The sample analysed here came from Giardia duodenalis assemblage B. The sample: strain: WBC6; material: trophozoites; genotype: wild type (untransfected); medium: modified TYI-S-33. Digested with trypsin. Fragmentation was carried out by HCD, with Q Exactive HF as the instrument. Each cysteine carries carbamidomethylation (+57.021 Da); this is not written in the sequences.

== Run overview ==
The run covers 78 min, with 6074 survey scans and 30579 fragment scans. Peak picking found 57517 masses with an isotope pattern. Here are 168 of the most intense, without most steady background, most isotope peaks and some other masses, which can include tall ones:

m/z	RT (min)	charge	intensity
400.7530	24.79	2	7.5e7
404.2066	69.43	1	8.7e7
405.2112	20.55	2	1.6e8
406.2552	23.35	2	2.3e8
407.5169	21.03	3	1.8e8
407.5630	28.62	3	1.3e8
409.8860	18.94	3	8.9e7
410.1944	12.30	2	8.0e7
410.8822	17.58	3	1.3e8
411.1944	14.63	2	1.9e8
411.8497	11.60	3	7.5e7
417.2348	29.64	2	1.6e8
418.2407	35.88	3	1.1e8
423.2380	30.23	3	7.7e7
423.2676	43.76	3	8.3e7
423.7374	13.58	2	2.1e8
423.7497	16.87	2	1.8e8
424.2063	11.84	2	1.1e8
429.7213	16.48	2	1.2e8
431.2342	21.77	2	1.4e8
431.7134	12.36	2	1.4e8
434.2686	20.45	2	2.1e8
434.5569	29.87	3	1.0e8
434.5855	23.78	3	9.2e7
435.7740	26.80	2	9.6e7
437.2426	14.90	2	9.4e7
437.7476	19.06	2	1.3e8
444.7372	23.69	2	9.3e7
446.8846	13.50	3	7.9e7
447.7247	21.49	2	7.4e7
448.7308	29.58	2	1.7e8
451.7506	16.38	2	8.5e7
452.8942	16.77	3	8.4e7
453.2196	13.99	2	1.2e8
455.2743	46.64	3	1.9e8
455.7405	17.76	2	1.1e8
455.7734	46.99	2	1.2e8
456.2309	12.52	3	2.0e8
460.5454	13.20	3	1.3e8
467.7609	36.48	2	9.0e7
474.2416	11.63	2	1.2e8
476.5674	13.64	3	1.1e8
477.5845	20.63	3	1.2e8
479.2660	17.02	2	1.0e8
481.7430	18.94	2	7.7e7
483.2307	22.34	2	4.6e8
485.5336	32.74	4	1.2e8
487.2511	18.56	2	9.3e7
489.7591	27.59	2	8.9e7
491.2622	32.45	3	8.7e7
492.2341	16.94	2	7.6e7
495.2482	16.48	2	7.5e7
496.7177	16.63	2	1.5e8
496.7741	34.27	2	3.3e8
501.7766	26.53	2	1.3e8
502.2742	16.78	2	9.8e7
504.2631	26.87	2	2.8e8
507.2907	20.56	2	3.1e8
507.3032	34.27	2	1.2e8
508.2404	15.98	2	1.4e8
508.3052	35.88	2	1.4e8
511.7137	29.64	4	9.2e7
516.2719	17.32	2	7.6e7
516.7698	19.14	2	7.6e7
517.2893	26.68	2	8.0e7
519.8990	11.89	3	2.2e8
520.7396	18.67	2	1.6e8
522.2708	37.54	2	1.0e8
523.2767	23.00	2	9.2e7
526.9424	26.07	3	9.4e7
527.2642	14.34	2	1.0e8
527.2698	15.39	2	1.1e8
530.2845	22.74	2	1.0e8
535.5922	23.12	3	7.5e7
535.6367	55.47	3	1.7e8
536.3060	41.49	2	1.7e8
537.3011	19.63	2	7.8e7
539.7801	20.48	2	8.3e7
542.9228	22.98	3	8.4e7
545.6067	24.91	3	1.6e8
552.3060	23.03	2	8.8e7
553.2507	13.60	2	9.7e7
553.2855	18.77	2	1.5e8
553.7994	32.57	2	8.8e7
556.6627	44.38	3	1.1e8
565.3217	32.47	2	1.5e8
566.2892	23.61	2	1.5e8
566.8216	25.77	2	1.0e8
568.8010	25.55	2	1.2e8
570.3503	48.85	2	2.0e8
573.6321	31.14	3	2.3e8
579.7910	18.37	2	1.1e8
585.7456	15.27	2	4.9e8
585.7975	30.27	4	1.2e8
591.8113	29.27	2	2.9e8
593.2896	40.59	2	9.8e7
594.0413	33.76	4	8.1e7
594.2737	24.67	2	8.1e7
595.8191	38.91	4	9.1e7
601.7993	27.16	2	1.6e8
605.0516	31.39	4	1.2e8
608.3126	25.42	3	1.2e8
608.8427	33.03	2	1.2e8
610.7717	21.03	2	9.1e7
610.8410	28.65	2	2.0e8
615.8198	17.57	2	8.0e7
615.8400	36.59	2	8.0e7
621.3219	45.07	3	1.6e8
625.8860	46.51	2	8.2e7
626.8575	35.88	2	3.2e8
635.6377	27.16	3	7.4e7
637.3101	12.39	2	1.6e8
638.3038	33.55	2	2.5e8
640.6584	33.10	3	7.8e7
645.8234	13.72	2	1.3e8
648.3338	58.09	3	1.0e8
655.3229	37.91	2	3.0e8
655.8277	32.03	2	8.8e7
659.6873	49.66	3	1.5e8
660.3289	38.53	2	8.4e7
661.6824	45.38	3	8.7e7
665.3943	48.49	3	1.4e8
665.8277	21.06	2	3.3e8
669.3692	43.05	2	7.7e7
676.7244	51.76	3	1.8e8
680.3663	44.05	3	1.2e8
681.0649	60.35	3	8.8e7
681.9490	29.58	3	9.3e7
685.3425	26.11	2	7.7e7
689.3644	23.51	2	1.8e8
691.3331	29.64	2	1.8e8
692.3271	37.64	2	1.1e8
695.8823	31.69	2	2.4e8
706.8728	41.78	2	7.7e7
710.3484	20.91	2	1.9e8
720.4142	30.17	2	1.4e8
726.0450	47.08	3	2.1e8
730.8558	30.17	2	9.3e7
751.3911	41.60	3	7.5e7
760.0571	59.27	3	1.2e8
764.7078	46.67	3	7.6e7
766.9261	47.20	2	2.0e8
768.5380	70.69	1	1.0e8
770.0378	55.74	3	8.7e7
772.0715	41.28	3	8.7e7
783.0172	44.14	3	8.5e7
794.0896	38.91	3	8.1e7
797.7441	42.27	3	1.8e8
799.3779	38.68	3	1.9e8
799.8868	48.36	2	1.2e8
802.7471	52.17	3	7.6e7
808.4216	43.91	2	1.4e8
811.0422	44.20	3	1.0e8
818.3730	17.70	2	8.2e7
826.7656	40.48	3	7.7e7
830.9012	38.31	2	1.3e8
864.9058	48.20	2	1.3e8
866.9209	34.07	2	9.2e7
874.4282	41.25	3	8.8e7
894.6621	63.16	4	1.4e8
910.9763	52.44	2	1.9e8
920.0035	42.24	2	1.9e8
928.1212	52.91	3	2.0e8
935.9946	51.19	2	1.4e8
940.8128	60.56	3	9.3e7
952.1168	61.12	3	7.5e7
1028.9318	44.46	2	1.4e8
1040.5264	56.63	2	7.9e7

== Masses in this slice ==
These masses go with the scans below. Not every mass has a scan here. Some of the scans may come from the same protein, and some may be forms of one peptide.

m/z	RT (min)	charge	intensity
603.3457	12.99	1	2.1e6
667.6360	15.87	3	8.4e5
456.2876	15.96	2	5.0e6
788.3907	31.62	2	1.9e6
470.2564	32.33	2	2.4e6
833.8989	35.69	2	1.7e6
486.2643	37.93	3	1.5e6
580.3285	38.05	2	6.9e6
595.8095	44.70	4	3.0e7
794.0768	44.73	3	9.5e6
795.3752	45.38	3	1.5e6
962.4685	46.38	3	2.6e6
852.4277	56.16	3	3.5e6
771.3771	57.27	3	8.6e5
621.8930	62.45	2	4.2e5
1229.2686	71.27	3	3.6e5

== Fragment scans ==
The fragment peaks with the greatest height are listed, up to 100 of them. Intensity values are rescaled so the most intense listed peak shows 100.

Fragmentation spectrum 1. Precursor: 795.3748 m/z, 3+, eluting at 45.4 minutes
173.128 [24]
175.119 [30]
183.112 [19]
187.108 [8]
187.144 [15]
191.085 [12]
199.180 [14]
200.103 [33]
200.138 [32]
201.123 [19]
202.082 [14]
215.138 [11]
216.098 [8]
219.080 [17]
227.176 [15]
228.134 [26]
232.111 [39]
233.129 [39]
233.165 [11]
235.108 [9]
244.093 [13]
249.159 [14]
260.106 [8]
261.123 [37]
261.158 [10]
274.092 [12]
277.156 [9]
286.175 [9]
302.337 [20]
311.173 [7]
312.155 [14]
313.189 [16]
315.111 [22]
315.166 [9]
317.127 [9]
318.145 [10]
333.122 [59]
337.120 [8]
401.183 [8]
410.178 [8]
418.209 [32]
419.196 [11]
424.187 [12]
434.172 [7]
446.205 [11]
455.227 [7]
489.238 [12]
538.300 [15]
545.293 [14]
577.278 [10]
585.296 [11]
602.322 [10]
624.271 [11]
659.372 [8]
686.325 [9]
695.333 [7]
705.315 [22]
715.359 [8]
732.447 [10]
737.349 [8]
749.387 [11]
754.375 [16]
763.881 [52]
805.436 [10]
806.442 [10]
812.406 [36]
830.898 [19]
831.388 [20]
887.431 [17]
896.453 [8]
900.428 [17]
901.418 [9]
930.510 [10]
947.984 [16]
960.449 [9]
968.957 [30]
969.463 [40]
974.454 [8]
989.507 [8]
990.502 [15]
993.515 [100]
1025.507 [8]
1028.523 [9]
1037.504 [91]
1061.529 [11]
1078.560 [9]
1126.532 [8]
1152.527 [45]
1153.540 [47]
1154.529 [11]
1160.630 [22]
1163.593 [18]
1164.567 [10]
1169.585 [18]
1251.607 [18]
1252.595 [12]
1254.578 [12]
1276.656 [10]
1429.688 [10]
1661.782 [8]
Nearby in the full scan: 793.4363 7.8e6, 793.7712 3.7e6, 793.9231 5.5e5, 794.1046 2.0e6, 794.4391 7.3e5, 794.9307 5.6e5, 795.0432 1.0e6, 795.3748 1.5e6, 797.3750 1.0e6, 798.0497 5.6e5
Peak annotations: 175.119 y1 +R | 538.300 y4 +LSY | 754.375 y6 +SE | 1037.504 y8 +PW | 1152.527 y9 +D | 1251.607 y10 +V | 1661.782 y14 | 831.388 y14++ | 969.463 y16++ +YI | 1126.532 y19++ +SNI | 219.080 b2 +MS | 333.122 b3 +N | 446.205 b4 +I | 737.349 y6-NH3 | 686.325 y11-NH3++ | 960.449 y16-H2O++ | 315.111 b3-H2O | 705.315 b6-NH3 | 191.085 a2 | 418.209 a4 | 312.155 internal-VDP | 315.166 internal-SNI | 1153.540 y9 13C
Best candidate: MSNIYITN(deam)GHVDPWSELSYR selected as M+1
Estimated probability: 60%
Competing matches: MSNIYITNGHVDPWSELSYR selected as M+2, 30%
Source protein: Serine carboxypeptidase S28/ thymus-specific serine protease (QR46_3790, A0A132NQF4)

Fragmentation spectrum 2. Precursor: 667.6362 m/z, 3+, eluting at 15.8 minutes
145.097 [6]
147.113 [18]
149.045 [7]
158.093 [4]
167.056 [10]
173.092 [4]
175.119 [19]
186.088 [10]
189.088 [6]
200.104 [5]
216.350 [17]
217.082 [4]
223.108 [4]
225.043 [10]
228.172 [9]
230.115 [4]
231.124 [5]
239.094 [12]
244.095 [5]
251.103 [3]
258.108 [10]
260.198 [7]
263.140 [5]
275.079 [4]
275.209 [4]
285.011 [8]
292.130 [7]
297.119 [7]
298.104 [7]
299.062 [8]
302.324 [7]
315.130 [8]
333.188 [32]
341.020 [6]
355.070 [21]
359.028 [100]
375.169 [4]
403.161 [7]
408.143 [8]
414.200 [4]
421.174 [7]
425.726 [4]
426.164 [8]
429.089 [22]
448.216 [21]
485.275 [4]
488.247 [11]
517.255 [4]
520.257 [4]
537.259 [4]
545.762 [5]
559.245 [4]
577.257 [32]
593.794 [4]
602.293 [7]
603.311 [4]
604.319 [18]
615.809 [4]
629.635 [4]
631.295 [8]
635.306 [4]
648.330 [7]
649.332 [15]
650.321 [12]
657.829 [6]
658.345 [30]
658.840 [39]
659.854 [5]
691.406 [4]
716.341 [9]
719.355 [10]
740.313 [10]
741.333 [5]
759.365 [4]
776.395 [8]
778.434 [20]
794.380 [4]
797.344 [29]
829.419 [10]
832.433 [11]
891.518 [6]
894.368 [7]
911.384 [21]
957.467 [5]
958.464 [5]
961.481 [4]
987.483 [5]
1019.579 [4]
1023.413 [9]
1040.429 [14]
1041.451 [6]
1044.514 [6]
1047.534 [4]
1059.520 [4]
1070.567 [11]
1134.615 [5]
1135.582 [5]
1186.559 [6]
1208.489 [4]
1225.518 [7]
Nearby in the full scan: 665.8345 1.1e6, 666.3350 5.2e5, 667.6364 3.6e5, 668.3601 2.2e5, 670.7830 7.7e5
Peak annotations: 175.119 y1 +R | 333.188 y3 +GT | 448.216 y4 +D | 577.257 y5 +E | 740.313 y6 +Y | 797.344 y7 +G | 911.384 y8 +N | 1040.429 y9 +E | 1225.518 y11 +GQ | 228.172 b2 +VK | 485.275 b4 +QE | 648.330 b5 +Y | 776.395 b6 +Q | 961.481 b8 +GQ | 545.762 b9++ +E | 631.295 b11++ +NG | 158.093 y1-NH3 | 559.245 y5-H2O | 894.368 y8-NH3 | 1023.413 y9-NH3 | 1208.489 y11-NH3 | 759.365 b6-NH3 | 1186.559 b10-H2O | 297.119 internal-GQE-H2O | 315.130 internal-GQE | 403.161 internal-QEY-H2O | 408.143 internal-YED | 421.174 internal-QEY
Best candidate: VKQEYQGQENGYEDGTR
Estimated probability: 99%
Competing matches: none in contention

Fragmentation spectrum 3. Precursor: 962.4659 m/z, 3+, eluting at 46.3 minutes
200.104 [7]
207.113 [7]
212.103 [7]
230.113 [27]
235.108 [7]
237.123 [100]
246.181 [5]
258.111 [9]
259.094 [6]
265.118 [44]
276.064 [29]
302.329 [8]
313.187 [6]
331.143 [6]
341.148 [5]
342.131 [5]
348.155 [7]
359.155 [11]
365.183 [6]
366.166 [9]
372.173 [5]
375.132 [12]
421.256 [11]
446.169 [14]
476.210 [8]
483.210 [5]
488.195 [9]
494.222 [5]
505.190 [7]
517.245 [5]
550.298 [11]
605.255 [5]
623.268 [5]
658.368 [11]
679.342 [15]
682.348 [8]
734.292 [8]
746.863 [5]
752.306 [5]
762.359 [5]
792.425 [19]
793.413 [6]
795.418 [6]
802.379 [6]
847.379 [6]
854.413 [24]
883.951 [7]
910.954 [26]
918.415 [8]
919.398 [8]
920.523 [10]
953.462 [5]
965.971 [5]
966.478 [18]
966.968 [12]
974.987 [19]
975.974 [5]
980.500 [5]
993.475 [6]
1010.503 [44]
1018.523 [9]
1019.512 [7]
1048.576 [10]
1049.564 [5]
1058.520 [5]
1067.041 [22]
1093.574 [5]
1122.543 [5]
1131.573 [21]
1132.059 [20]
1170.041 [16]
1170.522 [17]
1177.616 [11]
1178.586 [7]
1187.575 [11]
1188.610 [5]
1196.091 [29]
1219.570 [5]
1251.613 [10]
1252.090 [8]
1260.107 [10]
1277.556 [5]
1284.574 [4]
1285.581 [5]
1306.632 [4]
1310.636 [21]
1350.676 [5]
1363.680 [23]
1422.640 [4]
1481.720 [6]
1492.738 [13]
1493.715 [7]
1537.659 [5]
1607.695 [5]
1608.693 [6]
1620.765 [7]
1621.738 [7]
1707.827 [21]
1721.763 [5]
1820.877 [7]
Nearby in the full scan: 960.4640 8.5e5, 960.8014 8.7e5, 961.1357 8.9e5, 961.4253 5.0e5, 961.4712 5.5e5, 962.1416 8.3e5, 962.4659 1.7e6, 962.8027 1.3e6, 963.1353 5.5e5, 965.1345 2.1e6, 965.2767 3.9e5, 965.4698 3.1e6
Peak annotations: 421.256 y3 +FVR | 550.298 y4 +E | 679.342 y5 +E | 792.425 y6 +L | 920.523 y7 +K | 1048.576 y8 +Q | 1177.616 y9 +E | 1363.680 y11 +GE | 682.348 y11++ | 1492.738 y12 +E | 746.863 y12++ | 1620.765 y13 +Q | 1707.827 y14 +S | 854.413 y14++ | 1820.877 y15 +L | 910.954 y15++ | 974.987 y16++ +Q | 1010.503 y17++ +A | 1067.041 y18++ +L | 1131.573 y19++ +E | 1196.091 y20++ +E | 1260.107 y21++ +Q | 1310.636 y22++ +T | 265.118 b2 +TY | 366.166 b3 +T | 494.222 b4 +Q | 623.268 b5 +E | 752.306 b6 +E | 802.379 y13-NH3++ | 965.971 y16-H2O++ | 966.478 y16-NH3++ | 1058.520 y18-NH3++ | 1122.543 y19-H2O++ | 1187.575 y20-NH3++ | 1251.613 y21-NH3++ | 348.155 b3-H2O | 476.210 b4-H2O | 605.255 b5-H2O | 734.292 b6-H2O | 847.379 b7-H2O | 918.415 b8-H2O | 919.398 b8-NH3 | 237.123 a2 | 200.104 internal-AQ | 212.103 internal-TQ-H2O | 230.113 internal-TQ | 259.094 internal-EE | 313.187 internal-LAQ | 341.148 internal-TQE-H2O | 359.155 internal-TQE | 488.195 internal-TQEE
Best candidate: TYTQEELAQLSQEGEEQKLEEFVR selected as M+1
Estimated probability: 99%
Competing matches: none in contention

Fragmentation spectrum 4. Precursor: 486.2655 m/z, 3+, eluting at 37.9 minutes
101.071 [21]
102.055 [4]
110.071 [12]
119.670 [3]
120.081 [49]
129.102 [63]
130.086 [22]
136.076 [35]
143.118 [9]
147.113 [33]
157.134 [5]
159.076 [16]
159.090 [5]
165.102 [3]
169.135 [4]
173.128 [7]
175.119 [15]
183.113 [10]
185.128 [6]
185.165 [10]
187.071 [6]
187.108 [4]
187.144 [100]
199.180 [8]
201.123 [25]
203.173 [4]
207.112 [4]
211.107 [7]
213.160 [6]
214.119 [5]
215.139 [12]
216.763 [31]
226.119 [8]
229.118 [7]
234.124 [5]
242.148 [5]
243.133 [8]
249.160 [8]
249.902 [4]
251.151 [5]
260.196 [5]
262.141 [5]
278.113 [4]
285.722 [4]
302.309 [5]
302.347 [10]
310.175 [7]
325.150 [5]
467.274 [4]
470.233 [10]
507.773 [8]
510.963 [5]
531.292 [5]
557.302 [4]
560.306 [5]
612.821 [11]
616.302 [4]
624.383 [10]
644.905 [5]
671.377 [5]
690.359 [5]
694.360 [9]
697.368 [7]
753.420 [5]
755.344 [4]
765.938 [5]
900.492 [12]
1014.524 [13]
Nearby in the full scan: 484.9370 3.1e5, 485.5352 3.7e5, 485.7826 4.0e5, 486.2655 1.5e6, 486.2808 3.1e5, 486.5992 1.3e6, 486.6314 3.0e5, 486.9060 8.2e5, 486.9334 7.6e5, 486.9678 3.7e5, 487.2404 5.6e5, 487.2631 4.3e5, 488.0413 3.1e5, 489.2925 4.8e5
Peak annotations: 147.113 y1 +K | 260.196 y2 +I | 187.144 y3++ +L | 624.383 y5 +HN | 753.420 y6 +E | 900.492 y7 +F | 507.773 y8++ +N | 215.139 b2 +TL | 129.102 y1-H2O | 130.086 y1-NH3 | 612.821 y10-H2O++ | 102.055 immonium E | 110.071 immonium H | 120.081 immonium F
Best candidate: TLEVNFEHNLIK
Estimated probability: 99%
Competing matches: none in contention

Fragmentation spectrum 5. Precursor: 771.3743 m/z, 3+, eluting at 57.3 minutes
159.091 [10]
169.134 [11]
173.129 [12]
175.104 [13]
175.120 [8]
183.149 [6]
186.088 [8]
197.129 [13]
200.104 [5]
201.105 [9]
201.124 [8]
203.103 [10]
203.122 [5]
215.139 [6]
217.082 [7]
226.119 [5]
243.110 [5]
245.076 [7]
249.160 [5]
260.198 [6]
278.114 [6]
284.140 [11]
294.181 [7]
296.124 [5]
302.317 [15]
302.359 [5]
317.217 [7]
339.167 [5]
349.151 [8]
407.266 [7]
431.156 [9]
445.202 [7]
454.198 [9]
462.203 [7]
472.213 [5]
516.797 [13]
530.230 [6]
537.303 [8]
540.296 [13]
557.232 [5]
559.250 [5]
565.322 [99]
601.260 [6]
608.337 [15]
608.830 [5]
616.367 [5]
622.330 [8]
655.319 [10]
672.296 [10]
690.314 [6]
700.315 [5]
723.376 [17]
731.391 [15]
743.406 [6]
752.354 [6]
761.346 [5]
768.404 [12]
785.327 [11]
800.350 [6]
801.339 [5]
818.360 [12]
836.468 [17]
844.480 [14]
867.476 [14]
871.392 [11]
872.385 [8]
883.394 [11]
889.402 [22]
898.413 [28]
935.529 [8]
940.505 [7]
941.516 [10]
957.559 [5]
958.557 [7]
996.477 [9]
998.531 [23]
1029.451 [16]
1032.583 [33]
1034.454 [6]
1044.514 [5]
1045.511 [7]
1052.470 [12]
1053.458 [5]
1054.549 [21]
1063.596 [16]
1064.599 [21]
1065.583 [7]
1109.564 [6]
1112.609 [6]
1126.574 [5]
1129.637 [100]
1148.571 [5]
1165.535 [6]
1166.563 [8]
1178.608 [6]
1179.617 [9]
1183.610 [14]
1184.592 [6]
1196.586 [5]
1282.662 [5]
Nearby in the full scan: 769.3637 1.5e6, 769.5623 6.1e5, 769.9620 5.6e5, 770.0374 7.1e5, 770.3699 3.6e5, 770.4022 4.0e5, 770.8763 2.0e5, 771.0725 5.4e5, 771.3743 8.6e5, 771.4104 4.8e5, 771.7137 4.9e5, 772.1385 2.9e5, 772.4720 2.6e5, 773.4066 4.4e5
Peak annotations: none
Best candidate: none found
Part of the spectrum fits: TTPMSDVLGTKDPVVLDFFAR/3 at m/z 770.40, with 175.120 y1 | 203.103 b2 | 540.296 y4 | 655.319 y5 | 768.404 y6 | 867.476 y7 | 1063.596 y9

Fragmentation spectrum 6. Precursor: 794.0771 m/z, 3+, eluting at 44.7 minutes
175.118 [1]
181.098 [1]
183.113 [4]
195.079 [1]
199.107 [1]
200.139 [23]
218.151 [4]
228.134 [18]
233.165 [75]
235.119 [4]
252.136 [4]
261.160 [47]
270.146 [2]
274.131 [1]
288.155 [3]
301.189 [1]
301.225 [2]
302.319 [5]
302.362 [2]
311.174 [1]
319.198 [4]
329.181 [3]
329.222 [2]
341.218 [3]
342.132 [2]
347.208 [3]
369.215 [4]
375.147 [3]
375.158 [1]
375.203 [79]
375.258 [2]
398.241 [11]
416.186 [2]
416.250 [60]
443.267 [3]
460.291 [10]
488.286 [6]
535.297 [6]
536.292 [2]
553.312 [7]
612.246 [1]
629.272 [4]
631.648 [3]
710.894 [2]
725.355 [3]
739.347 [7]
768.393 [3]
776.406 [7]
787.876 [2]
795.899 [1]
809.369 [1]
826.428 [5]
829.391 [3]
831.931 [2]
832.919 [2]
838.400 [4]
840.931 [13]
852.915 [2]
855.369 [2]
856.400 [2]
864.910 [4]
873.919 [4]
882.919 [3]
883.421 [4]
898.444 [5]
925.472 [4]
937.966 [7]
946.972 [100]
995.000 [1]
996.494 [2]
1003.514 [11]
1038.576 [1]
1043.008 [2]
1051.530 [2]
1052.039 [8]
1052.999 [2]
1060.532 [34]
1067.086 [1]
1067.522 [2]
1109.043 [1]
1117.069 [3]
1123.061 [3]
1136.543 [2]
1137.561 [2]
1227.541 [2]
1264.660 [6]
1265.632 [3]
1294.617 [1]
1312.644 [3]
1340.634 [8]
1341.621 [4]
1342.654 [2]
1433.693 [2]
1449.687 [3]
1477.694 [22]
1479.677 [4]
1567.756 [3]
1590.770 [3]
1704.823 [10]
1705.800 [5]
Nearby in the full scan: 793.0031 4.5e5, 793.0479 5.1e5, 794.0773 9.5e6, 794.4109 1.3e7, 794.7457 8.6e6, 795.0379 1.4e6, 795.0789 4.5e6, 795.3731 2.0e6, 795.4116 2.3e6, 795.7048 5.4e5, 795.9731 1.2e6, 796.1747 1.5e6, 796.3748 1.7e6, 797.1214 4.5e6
Peak annotations: 218.151 y2 +AK | 319.198 y3 +T | 416.250 y4 +P | 553.312 y5 +H | 826.428 y7 +CI | 1038.576 y9 +IV | 1264.660 y11 +PE | 710.894 y12++ +R | 776.406 y13++ +M | 840.931 y14++ +E | 898.444 y15++ +D | 946.972 y16++ +P | 1003.514 y17++ +L | 1060.532 y18++ +N | 1117.069 y19++ +L | 261.160 b2 +FL | 375.203 b3 +N | 488.286 b4 +L | 1342.654 b11 | 200.139 y2-H2O | 301.189 y3-H2O | 398.241 y4-H2O | 535.297 y5-H2O | 831.931 y14-H2O++ | 937.966 y16-H2O++ | 995.000 y17-NH3++ | 1051.530 y18-H2O++ | 1109.043 b19-NH3++ | 233.165 a2 | 347.208 a3 | 460.291 a4 | 181.098 internal-PT-H2O | 199.107 internal-PT | 228.134 internal-LN | 235.119 internal-HP | 252.136 internal-PTA-H2O | 270.146 internal-PTA | 341.218 internal-LNL | 342.132 internal-PDE | 629.272 internal-PDEMR
Best candidate: FLNLPDEMRPEIVCIHPTAK
Estimated probability: 99%
Competing matches: none in contention

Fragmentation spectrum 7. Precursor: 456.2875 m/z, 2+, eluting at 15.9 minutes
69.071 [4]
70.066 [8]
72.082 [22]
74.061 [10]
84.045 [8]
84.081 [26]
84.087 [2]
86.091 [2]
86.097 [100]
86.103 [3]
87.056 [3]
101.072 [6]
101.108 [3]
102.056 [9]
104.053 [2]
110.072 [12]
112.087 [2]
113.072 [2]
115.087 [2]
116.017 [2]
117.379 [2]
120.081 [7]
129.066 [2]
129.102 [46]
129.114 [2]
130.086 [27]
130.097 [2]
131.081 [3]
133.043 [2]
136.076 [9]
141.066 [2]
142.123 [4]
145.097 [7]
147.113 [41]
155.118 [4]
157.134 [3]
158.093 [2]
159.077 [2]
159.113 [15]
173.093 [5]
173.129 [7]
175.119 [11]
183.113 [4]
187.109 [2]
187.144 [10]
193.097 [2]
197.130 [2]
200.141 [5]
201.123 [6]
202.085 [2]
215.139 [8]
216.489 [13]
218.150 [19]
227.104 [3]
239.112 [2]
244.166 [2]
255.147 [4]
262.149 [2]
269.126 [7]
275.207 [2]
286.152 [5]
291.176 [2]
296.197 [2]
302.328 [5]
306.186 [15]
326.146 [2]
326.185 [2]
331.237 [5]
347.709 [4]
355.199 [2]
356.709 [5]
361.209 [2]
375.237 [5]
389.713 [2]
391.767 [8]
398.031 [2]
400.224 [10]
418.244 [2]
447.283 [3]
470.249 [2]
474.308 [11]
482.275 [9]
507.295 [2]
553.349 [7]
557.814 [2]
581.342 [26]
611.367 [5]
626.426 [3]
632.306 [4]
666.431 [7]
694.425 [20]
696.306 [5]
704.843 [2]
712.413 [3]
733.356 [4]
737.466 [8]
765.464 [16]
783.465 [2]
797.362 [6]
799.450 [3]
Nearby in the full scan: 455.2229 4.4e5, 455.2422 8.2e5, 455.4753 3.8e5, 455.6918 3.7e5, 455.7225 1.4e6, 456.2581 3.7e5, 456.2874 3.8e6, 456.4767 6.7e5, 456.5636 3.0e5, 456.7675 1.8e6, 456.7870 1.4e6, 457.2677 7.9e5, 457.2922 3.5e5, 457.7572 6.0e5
Peak annotations: 147.113 y1 +K | 218.150 y2 +A | 331.237 y3 +L | 626.426 y6 +PVV | 391.767 y7++ +R | 286.152 b2 +ER | 482.275 b4 +PV | 581.342 b5 +V | 291.176 b5++ | 694.425 b6 +L | 765.464 b7 +A | 129.102 y1-H2O | 130.086 y1-NH3 | 200.141 y2-H2O | 201.123 y2-NH3 | 269.126 b2-NH3 | 102.056 a1 | 553.349 a5 | 666.431 a6 | 737.466 a7 | 447.283 p-H2O++ | 197.130 internal-PV | 296.197 internal-PVV | 70.066 immonium P | 72.082 immonium V | 84.045 immonium E-H2O | 84.081 immonium K-NH3 | 86.097 immonium L/I | 101.108 immonium K | 112.087 immonium R-NH3 | 129.114 immonium R
Best candidate: ERPVVLAK
Estimated probability: 99%
Competing matches: none in contention
Probable second peptide in the scan: ISTHVTVR/2 at m/z 456.77, with 175.119 y1 | 375.237 y3 | 474.308 y4 | 611.367 y5 | 712.413 y6 | 799.450 y7

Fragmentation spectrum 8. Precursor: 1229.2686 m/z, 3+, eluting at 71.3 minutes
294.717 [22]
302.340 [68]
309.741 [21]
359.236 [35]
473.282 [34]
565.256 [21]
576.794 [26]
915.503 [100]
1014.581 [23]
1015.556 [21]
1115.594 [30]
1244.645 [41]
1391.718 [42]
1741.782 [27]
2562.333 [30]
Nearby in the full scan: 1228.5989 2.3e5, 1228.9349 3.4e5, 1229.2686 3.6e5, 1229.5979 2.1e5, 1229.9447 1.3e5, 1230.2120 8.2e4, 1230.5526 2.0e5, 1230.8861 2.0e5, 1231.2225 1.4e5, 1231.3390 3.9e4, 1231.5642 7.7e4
Peak annotations: 359.236 y3 +LAR | 473.282 y4 +N | 915.503 y8 | 1014.581 y9 +V | 1244.645 y11 +ET | 1391.718 y12 +F | 1741.782 b18-H2O
Best candidate: SENANTGLMLSAAALADEALDAYFETVSQQVNLAR selected as M+2
Estimated probability: 55%
Competing matches: none in contention

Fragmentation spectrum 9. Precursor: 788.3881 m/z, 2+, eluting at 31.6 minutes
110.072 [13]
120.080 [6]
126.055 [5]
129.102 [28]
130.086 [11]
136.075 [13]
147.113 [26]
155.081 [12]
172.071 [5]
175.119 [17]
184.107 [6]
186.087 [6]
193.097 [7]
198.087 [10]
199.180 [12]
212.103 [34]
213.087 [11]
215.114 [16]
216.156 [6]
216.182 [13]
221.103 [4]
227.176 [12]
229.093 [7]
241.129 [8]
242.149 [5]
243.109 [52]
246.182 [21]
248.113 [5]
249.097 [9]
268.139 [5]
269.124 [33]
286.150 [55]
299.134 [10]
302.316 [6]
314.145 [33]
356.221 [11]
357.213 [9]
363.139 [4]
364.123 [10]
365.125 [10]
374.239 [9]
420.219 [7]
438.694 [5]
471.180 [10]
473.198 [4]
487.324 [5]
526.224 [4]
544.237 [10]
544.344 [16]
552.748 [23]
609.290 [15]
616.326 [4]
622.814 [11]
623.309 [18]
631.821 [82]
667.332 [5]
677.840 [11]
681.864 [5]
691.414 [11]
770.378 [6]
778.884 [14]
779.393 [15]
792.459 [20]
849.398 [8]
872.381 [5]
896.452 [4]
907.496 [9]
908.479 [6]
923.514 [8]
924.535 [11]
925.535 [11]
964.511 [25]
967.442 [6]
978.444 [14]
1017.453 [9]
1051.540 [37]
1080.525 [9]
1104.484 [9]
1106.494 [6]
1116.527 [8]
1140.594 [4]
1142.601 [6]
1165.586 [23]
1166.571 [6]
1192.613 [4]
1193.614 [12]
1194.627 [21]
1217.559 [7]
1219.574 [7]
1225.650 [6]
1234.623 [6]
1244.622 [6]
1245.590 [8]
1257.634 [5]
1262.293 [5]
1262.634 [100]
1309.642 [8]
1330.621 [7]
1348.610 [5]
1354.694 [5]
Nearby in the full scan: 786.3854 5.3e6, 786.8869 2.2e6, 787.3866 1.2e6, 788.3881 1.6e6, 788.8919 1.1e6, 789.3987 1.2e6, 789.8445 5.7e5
Peak annotations: 147.113 y1 +K | 246.182 y2 +V | 374.239 y3 +Q | 487.324 y4 +L | 544.344 y5 +G | 691.414 y6 +F | 792.459 y7 +T | 907.496 y8 +D | 964.511 y9 +G | 1051.540 y10 +S | 1165.586 y11 +N | 1262.634 y12 +P | 631.821 y12++ | 667.332 y13++ +A | 186.087 b3 +AGG | 243.109 b4 +G | 314.145 b5 +A | 129.102 y1-H2O | 130.086 y1-NH3 | 357.213 y3-NH3 | 1244.622 y12-H2O | 622.814 y12-H2O++ | 623.309 y12-NH3++ | 215.114 a4 | 286.150 a5 | 779.393 p-H2O++ | 172.071 internal-GGG | 184.107 internal-PN-CO | 212.103 internal-PN | 242.149 internal-LQ | 299.134 internal-PNS | 471.180 internal-PNSGD | 120.080 immonium F
Best candidate: AGGGAPNSGDTFGLQVK
Estimated probability: 99%
Competing matches: none in contention

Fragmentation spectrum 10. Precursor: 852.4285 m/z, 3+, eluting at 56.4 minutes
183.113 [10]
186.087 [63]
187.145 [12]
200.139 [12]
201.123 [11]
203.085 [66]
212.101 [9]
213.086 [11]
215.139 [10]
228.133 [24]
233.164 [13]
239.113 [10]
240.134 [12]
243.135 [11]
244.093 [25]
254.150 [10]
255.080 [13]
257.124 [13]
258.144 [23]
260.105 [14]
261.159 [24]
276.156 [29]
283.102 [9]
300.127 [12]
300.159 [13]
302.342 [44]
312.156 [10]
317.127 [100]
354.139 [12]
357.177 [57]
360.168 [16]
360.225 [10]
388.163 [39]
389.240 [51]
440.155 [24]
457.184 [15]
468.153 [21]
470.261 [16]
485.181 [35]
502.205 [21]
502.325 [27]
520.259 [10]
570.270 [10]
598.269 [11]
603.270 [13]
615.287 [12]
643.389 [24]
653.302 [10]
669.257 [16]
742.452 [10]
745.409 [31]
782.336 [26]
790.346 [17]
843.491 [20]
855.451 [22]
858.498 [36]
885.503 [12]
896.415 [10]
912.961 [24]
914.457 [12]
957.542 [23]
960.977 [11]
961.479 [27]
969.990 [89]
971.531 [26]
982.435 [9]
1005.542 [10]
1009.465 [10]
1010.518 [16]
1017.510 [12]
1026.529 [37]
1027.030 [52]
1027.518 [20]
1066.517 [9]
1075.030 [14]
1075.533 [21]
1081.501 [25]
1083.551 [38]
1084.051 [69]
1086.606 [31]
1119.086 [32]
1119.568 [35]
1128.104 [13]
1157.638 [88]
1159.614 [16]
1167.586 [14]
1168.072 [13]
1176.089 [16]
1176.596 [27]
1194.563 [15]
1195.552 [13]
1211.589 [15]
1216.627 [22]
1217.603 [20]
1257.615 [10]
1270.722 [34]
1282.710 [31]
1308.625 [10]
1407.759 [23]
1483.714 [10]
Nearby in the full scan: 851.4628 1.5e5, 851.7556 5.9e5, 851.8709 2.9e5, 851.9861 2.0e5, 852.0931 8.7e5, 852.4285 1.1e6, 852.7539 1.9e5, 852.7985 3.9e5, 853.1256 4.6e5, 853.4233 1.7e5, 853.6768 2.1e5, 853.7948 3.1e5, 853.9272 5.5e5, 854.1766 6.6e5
Peak annotations: 276.156 y2 +EK | 389.240 y3 +L | 502.325 y4 +I | 745.409 y6 +NE | 858.498 y7 +I | 957.542 y8 +V | 1086.606 y9 +E | 1157.638 y10 +A | 1270.722 y11 +I | 1407.759 y12 +H | 855.451 y15++ +SNT | 912.961 y16++ +D | 969.990 y17++ +N | 1026.529 y18++ +I | 1083.551 y19++ +N | 1119.086 y20++ +A | 1176.089 y21++ +N | 203.085 b2 +MA | 317.127 b3 +N | 388.163 b4 +A | 502.205 b5 +N | 615.287 b6 +I | 258.144 y2-H2O | 960.977 y17-H2O++ | 961.479 y17-NH3++ | 1017.510 y18-H2O++ | 1075.030 y19-NH3++ | 1167.586 y21-NH3++ | 485.181 b5-NH3 | 598.269 b6-NH3 | 790.346 b15-NH3++ | 896.415 b17-NH3++ | 1195.552 b22-NH3++ | 360.168 a4 | 186.087 internal-AN | 200.139 internal-NI-CO | 215.139 internal-EI-CO | 228.133 internal-NI | 239.113 internal-TH | 243.135 internal-EI | 244.093 internal-NE | 257.124 internal-ANA | 300.127 internal-NAN | 357.177 internal-INE | 470.261 internal-INEI | 1027.030 y18++ 13C | 1075.533 y19-NH3++ 13C | 1084.051 y19++ 13C | 1176.596 y21++ 13C
Best candidate: MANANINDSNTHIAEVINEILEK selected as M+2
Estimated probability: 99%
Competing matches: none in contention

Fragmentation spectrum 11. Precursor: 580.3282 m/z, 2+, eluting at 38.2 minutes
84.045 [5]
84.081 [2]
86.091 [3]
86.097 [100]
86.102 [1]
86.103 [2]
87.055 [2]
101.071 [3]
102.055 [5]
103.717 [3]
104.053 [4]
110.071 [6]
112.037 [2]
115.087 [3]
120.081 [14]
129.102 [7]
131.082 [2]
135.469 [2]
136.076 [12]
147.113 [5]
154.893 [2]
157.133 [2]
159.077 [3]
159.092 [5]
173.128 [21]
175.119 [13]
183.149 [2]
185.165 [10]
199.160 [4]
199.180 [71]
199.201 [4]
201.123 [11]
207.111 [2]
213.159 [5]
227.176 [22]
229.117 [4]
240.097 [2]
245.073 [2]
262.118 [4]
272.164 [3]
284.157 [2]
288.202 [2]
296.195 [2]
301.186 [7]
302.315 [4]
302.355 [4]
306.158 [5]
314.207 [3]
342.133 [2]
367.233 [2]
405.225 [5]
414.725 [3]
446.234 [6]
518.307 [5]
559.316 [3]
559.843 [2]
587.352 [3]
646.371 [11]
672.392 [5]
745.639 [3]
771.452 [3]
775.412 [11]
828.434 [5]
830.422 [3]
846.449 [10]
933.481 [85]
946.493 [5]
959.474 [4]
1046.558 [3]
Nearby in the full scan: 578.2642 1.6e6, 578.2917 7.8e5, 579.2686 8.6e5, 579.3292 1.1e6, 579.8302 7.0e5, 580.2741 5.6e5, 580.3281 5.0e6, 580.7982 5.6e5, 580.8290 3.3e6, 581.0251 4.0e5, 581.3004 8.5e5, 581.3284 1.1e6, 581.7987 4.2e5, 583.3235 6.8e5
Peak annotations: 175.119 y1 +R | 306.158 y2 +M | 405.225 y3 +V | 518.307 y4 +L | 646.371 y5 +Q | 775.412 y6 +E | 846.449 y7 +A | 933.481 y8 +S | 1046.558 y9 +I | 227.176 b2 +II | 314.207 b3 +S | 828.434 y7-H2O | 414.725 y7-H2O++ | 296.195 b3-H2O | 367.233 b4-H2O | 199.180 a2 | 131.082 internal-SA-CO | 159.077 internal-SA | 173.128 internal-IS-CO | 185.165 internal-LV-CO | 201.123 internal-IS | 213.159 internal-LV | 84.045 immonium E-H2O | 86.097 immonium L/I | 101.071 immonium Q | 102.055 immonium E | 104.053 immonium M
Best candidate: IISAEQLVMR
Estimated probability: 99%
Competing matches: none in contention

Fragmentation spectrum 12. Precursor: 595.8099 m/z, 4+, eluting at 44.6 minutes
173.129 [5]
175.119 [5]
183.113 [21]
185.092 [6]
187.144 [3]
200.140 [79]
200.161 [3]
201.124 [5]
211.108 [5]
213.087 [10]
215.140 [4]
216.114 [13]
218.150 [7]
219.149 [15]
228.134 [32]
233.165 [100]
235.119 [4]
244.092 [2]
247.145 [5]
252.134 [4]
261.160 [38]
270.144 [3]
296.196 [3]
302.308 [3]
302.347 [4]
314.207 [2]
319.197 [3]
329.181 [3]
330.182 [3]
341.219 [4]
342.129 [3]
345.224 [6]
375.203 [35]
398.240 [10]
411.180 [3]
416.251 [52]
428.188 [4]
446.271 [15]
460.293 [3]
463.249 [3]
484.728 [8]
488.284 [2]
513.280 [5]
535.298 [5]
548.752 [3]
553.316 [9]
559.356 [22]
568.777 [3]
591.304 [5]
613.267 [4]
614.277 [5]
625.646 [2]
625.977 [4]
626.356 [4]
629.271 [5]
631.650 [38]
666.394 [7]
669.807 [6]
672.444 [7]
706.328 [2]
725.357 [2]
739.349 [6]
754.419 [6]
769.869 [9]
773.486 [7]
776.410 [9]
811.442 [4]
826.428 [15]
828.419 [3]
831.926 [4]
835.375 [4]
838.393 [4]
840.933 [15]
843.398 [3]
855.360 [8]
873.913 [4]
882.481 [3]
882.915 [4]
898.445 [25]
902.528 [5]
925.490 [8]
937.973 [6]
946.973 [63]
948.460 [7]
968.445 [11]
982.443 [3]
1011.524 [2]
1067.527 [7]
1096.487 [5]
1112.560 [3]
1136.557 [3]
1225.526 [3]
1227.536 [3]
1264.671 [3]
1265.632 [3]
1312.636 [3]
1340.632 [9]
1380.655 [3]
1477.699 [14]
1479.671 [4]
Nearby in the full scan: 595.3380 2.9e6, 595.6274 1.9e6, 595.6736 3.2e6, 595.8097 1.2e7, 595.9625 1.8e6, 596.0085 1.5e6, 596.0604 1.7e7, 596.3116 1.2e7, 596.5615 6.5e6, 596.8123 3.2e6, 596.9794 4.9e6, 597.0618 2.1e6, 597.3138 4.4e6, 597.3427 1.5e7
The same neutral mass as scan 6, at another charge and at about the same time. The peaks in common include that scan's y3, y4, y7, y11, y13++, y14++, y15++ and y16++.
Peak annotations: 218.150 y2 +AK | 319.197 y3 +T | 416.251 y4 +P | 666.394 y6 +IH | 826.428 y7 +C | 925.490 y8 +V | 463.249 y8++ | 1264.671 y11 +PEI | 776.410 y13++ +MR | 840.933 y14++ +E | 898.445 y15++ +D | 946.973 y16++ +P | 631.650 y16+++ | 261.160 b2 +FL | 375.203 b3 +N | 488.284 b4 +L | 200.140 y2-H2O | 201.124 y2-NH3 | 398.240 y4-H2O | 535.298 y5-H2O | 831.926 y14-H2O++ | 937.973 y16-H2O++ | 233.165 a2 | 460.293 a4 | 591.304 p-H2O++++ | 185.092 internal-PD-CO | 213.087 internal-PD | 228.134 internal-LN | 235.119 internal-HP | 252.134 internal-PTA-H2O | 270.144 internal-PTA | 341.219 internal-LNL | 342.129 internal-PDE | 411.180 internal-CIH | 629.271 internal-PDEMR
Best candidate: FLNLPDEMRPEIVCIHPTAK
Estimated probability: 99%
Competing matches: none in contention

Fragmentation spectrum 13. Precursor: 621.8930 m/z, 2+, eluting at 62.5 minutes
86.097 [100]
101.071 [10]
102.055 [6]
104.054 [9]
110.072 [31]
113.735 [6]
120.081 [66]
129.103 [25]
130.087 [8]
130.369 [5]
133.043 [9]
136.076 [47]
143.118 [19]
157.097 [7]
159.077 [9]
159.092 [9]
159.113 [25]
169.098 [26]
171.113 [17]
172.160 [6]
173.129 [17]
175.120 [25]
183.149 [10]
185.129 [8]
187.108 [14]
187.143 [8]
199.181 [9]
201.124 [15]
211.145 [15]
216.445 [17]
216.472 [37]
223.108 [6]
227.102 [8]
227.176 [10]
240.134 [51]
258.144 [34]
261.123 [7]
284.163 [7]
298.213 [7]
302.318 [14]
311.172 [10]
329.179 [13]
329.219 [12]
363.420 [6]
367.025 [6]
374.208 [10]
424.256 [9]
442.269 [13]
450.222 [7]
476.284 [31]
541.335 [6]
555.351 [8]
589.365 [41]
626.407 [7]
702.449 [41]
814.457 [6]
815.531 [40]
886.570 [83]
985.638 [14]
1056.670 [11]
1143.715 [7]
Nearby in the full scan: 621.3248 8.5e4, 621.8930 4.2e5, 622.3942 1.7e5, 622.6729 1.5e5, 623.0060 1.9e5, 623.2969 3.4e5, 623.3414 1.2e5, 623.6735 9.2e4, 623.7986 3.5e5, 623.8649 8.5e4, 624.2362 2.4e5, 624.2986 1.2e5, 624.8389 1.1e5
Peak annotations: 175.120 y1 +R | 476.284 y4 +STL | 589.365 y5 +L | 702.449 y6 +L | 815.531 y7 +L | 886.570 y8 +A | 985.638 y9 +V | 1056.670 y10 +A | 1143.715 y11 +S | 187.108 b2 +VS | 258.144 b3 +A | 541.335 b6 +VAL | 169.098 b2-H2O | 240.134 b3-H2O | 159.113 a2 | 143.118 internal-AV-CO | 159.077 internal-SA | 171.113 internal-AV | 173.129 internal-LS-CO | 185.129 internal-AL | 199.181 internal-LL-CO | 201.124 internal-LS | 227.176 internal-LL | 298.213 internal-ALL | 329.179 internal-SAVA | 86.097 immonium L/I
Best candidate: VSAVALLLSTLR
Estimated probability: 99%
Competing matches: none in contention

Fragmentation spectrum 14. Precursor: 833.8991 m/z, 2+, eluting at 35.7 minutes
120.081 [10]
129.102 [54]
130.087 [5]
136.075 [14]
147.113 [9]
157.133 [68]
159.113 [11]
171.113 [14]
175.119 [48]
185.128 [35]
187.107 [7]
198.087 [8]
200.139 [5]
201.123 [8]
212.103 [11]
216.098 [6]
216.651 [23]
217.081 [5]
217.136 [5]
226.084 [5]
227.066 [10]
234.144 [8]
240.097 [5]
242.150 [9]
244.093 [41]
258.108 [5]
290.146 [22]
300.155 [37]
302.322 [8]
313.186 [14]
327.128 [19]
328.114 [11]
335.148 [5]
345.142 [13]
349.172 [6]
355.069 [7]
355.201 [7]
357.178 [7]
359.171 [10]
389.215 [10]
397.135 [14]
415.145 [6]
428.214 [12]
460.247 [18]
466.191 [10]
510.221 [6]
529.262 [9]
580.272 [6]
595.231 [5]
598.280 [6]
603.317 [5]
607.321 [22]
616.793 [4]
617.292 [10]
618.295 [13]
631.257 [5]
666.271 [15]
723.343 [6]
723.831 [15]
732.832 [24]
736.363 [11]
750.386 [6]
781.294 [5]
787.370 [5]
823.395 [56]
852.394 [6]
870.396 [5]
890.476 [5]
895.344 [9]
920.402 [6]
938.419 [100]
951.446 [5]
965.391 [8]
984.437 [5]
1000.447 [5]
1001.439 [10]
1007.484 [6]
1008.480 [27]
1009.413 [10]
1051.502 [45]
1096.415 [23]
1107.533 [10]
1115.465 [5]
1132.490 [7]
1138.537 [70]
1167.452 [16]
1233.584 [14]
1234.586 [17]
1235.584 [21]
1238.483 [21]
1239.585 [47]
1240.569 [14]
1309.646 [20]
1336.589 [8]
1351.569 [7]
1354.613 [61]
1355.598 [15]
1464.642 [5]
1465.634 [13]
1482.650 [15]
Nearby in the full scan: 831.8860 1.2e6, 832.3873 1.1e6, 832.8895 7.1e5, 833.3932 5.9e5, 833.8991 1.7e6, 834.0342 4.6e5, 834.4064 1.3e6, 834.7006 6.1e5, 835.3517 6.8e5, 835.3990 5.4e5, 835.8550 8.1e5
Peak annotations: 175.119 y1 +R | 290.146 y2 +D | 389.215 y3 +V | 460.247 y4 +A | 607.321 y5 +F | 736.363 y6 +E | 823.395 y7 +S | 938.419 y8 +D | 1051.502 y9 +I | 1138.537 y10 +S | 1239.585 y11 +T | 1354.613 y12 +D | 185.128 b2 +AI | 313.186 b3 +Q | 428.214 b4 +D | 529.262 b5 +T | 1465.634 y13-NH3 | 732.832 y13-H2O++ | 598.280 b6-H2O | 157.133 a2 | 171.113 internal-AV | 201.123 internal-SI | 216.098 internal-QD-CO | 217.081 internal-DT | 242.150 internal-IQ | 244.093 internal-QD | 327.128 internal-QDT-H2O | 345.142 internal-QDT | 357.178 internal-IQD | 120.081 immonium F
Best candidate: AIQDTSIDSEFAVDR
Estimated probability: 95%
Competing matches: none in contention
Source protein: Serine carboxypeptidase S28/ thymus-specific serine protease (QR46_3790, A0A132NQF4)

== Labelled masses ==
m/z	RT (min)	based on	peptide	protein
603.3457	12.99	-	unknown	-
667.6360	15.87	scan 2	VKQEYQGQENGYEDGTR	-
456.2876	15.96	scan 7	ERPVVLAK	-
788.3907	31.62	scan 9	AGGGAPNSGDTFGLQVK	-
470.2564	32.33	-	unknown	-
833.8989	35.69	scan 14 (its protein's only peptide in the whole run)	AIQDTSIDSEFAVDR	Serine carboxypeptidase S28/ thymus-specific serine protease (A0A132NQF4) (rests on one peptide)
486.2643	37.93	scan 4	TLEVNFEHNLIK	-
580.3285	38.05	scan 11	IISAEQLVMR	-
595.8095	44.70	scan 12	FLNLPDEMRPEIVCIHPTAK	-
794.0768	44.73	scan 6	FLNLPDEMRPEIVCIHPTAK	-
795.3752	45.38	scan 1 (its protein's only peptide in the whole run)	MSNIYITN(deam)GHVDPWSELSYR selected as M+1 (uncertain)	Serine carboxypeptidase S28/ thymus-specific serine protease (A0A132NQF4) (rests on one peptide)
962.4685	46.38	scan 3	TYTQEELAQLSQEGEEQKLEEFVR selected as M+1	-
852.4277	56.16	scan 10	MANANINDSNTHIAEVINEILEK selected as M+2	-
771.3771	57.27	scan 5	unknown	-
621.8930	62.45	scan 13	VSAVALLLSTLR	-
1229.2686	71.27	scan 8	SENANTGLMLSAAALADEALDAYFETVSQQVNLAR selected as M+2 (uncertain)	-

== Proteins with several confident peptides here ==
- Scans 1 and 14: 2 peptides of Serine carboxypeptidase S28/ thymus-specific serine protease (QR46_3790, A0A132NQF4). These scans cover residues 356-370 and 449-468 of its 521 residues.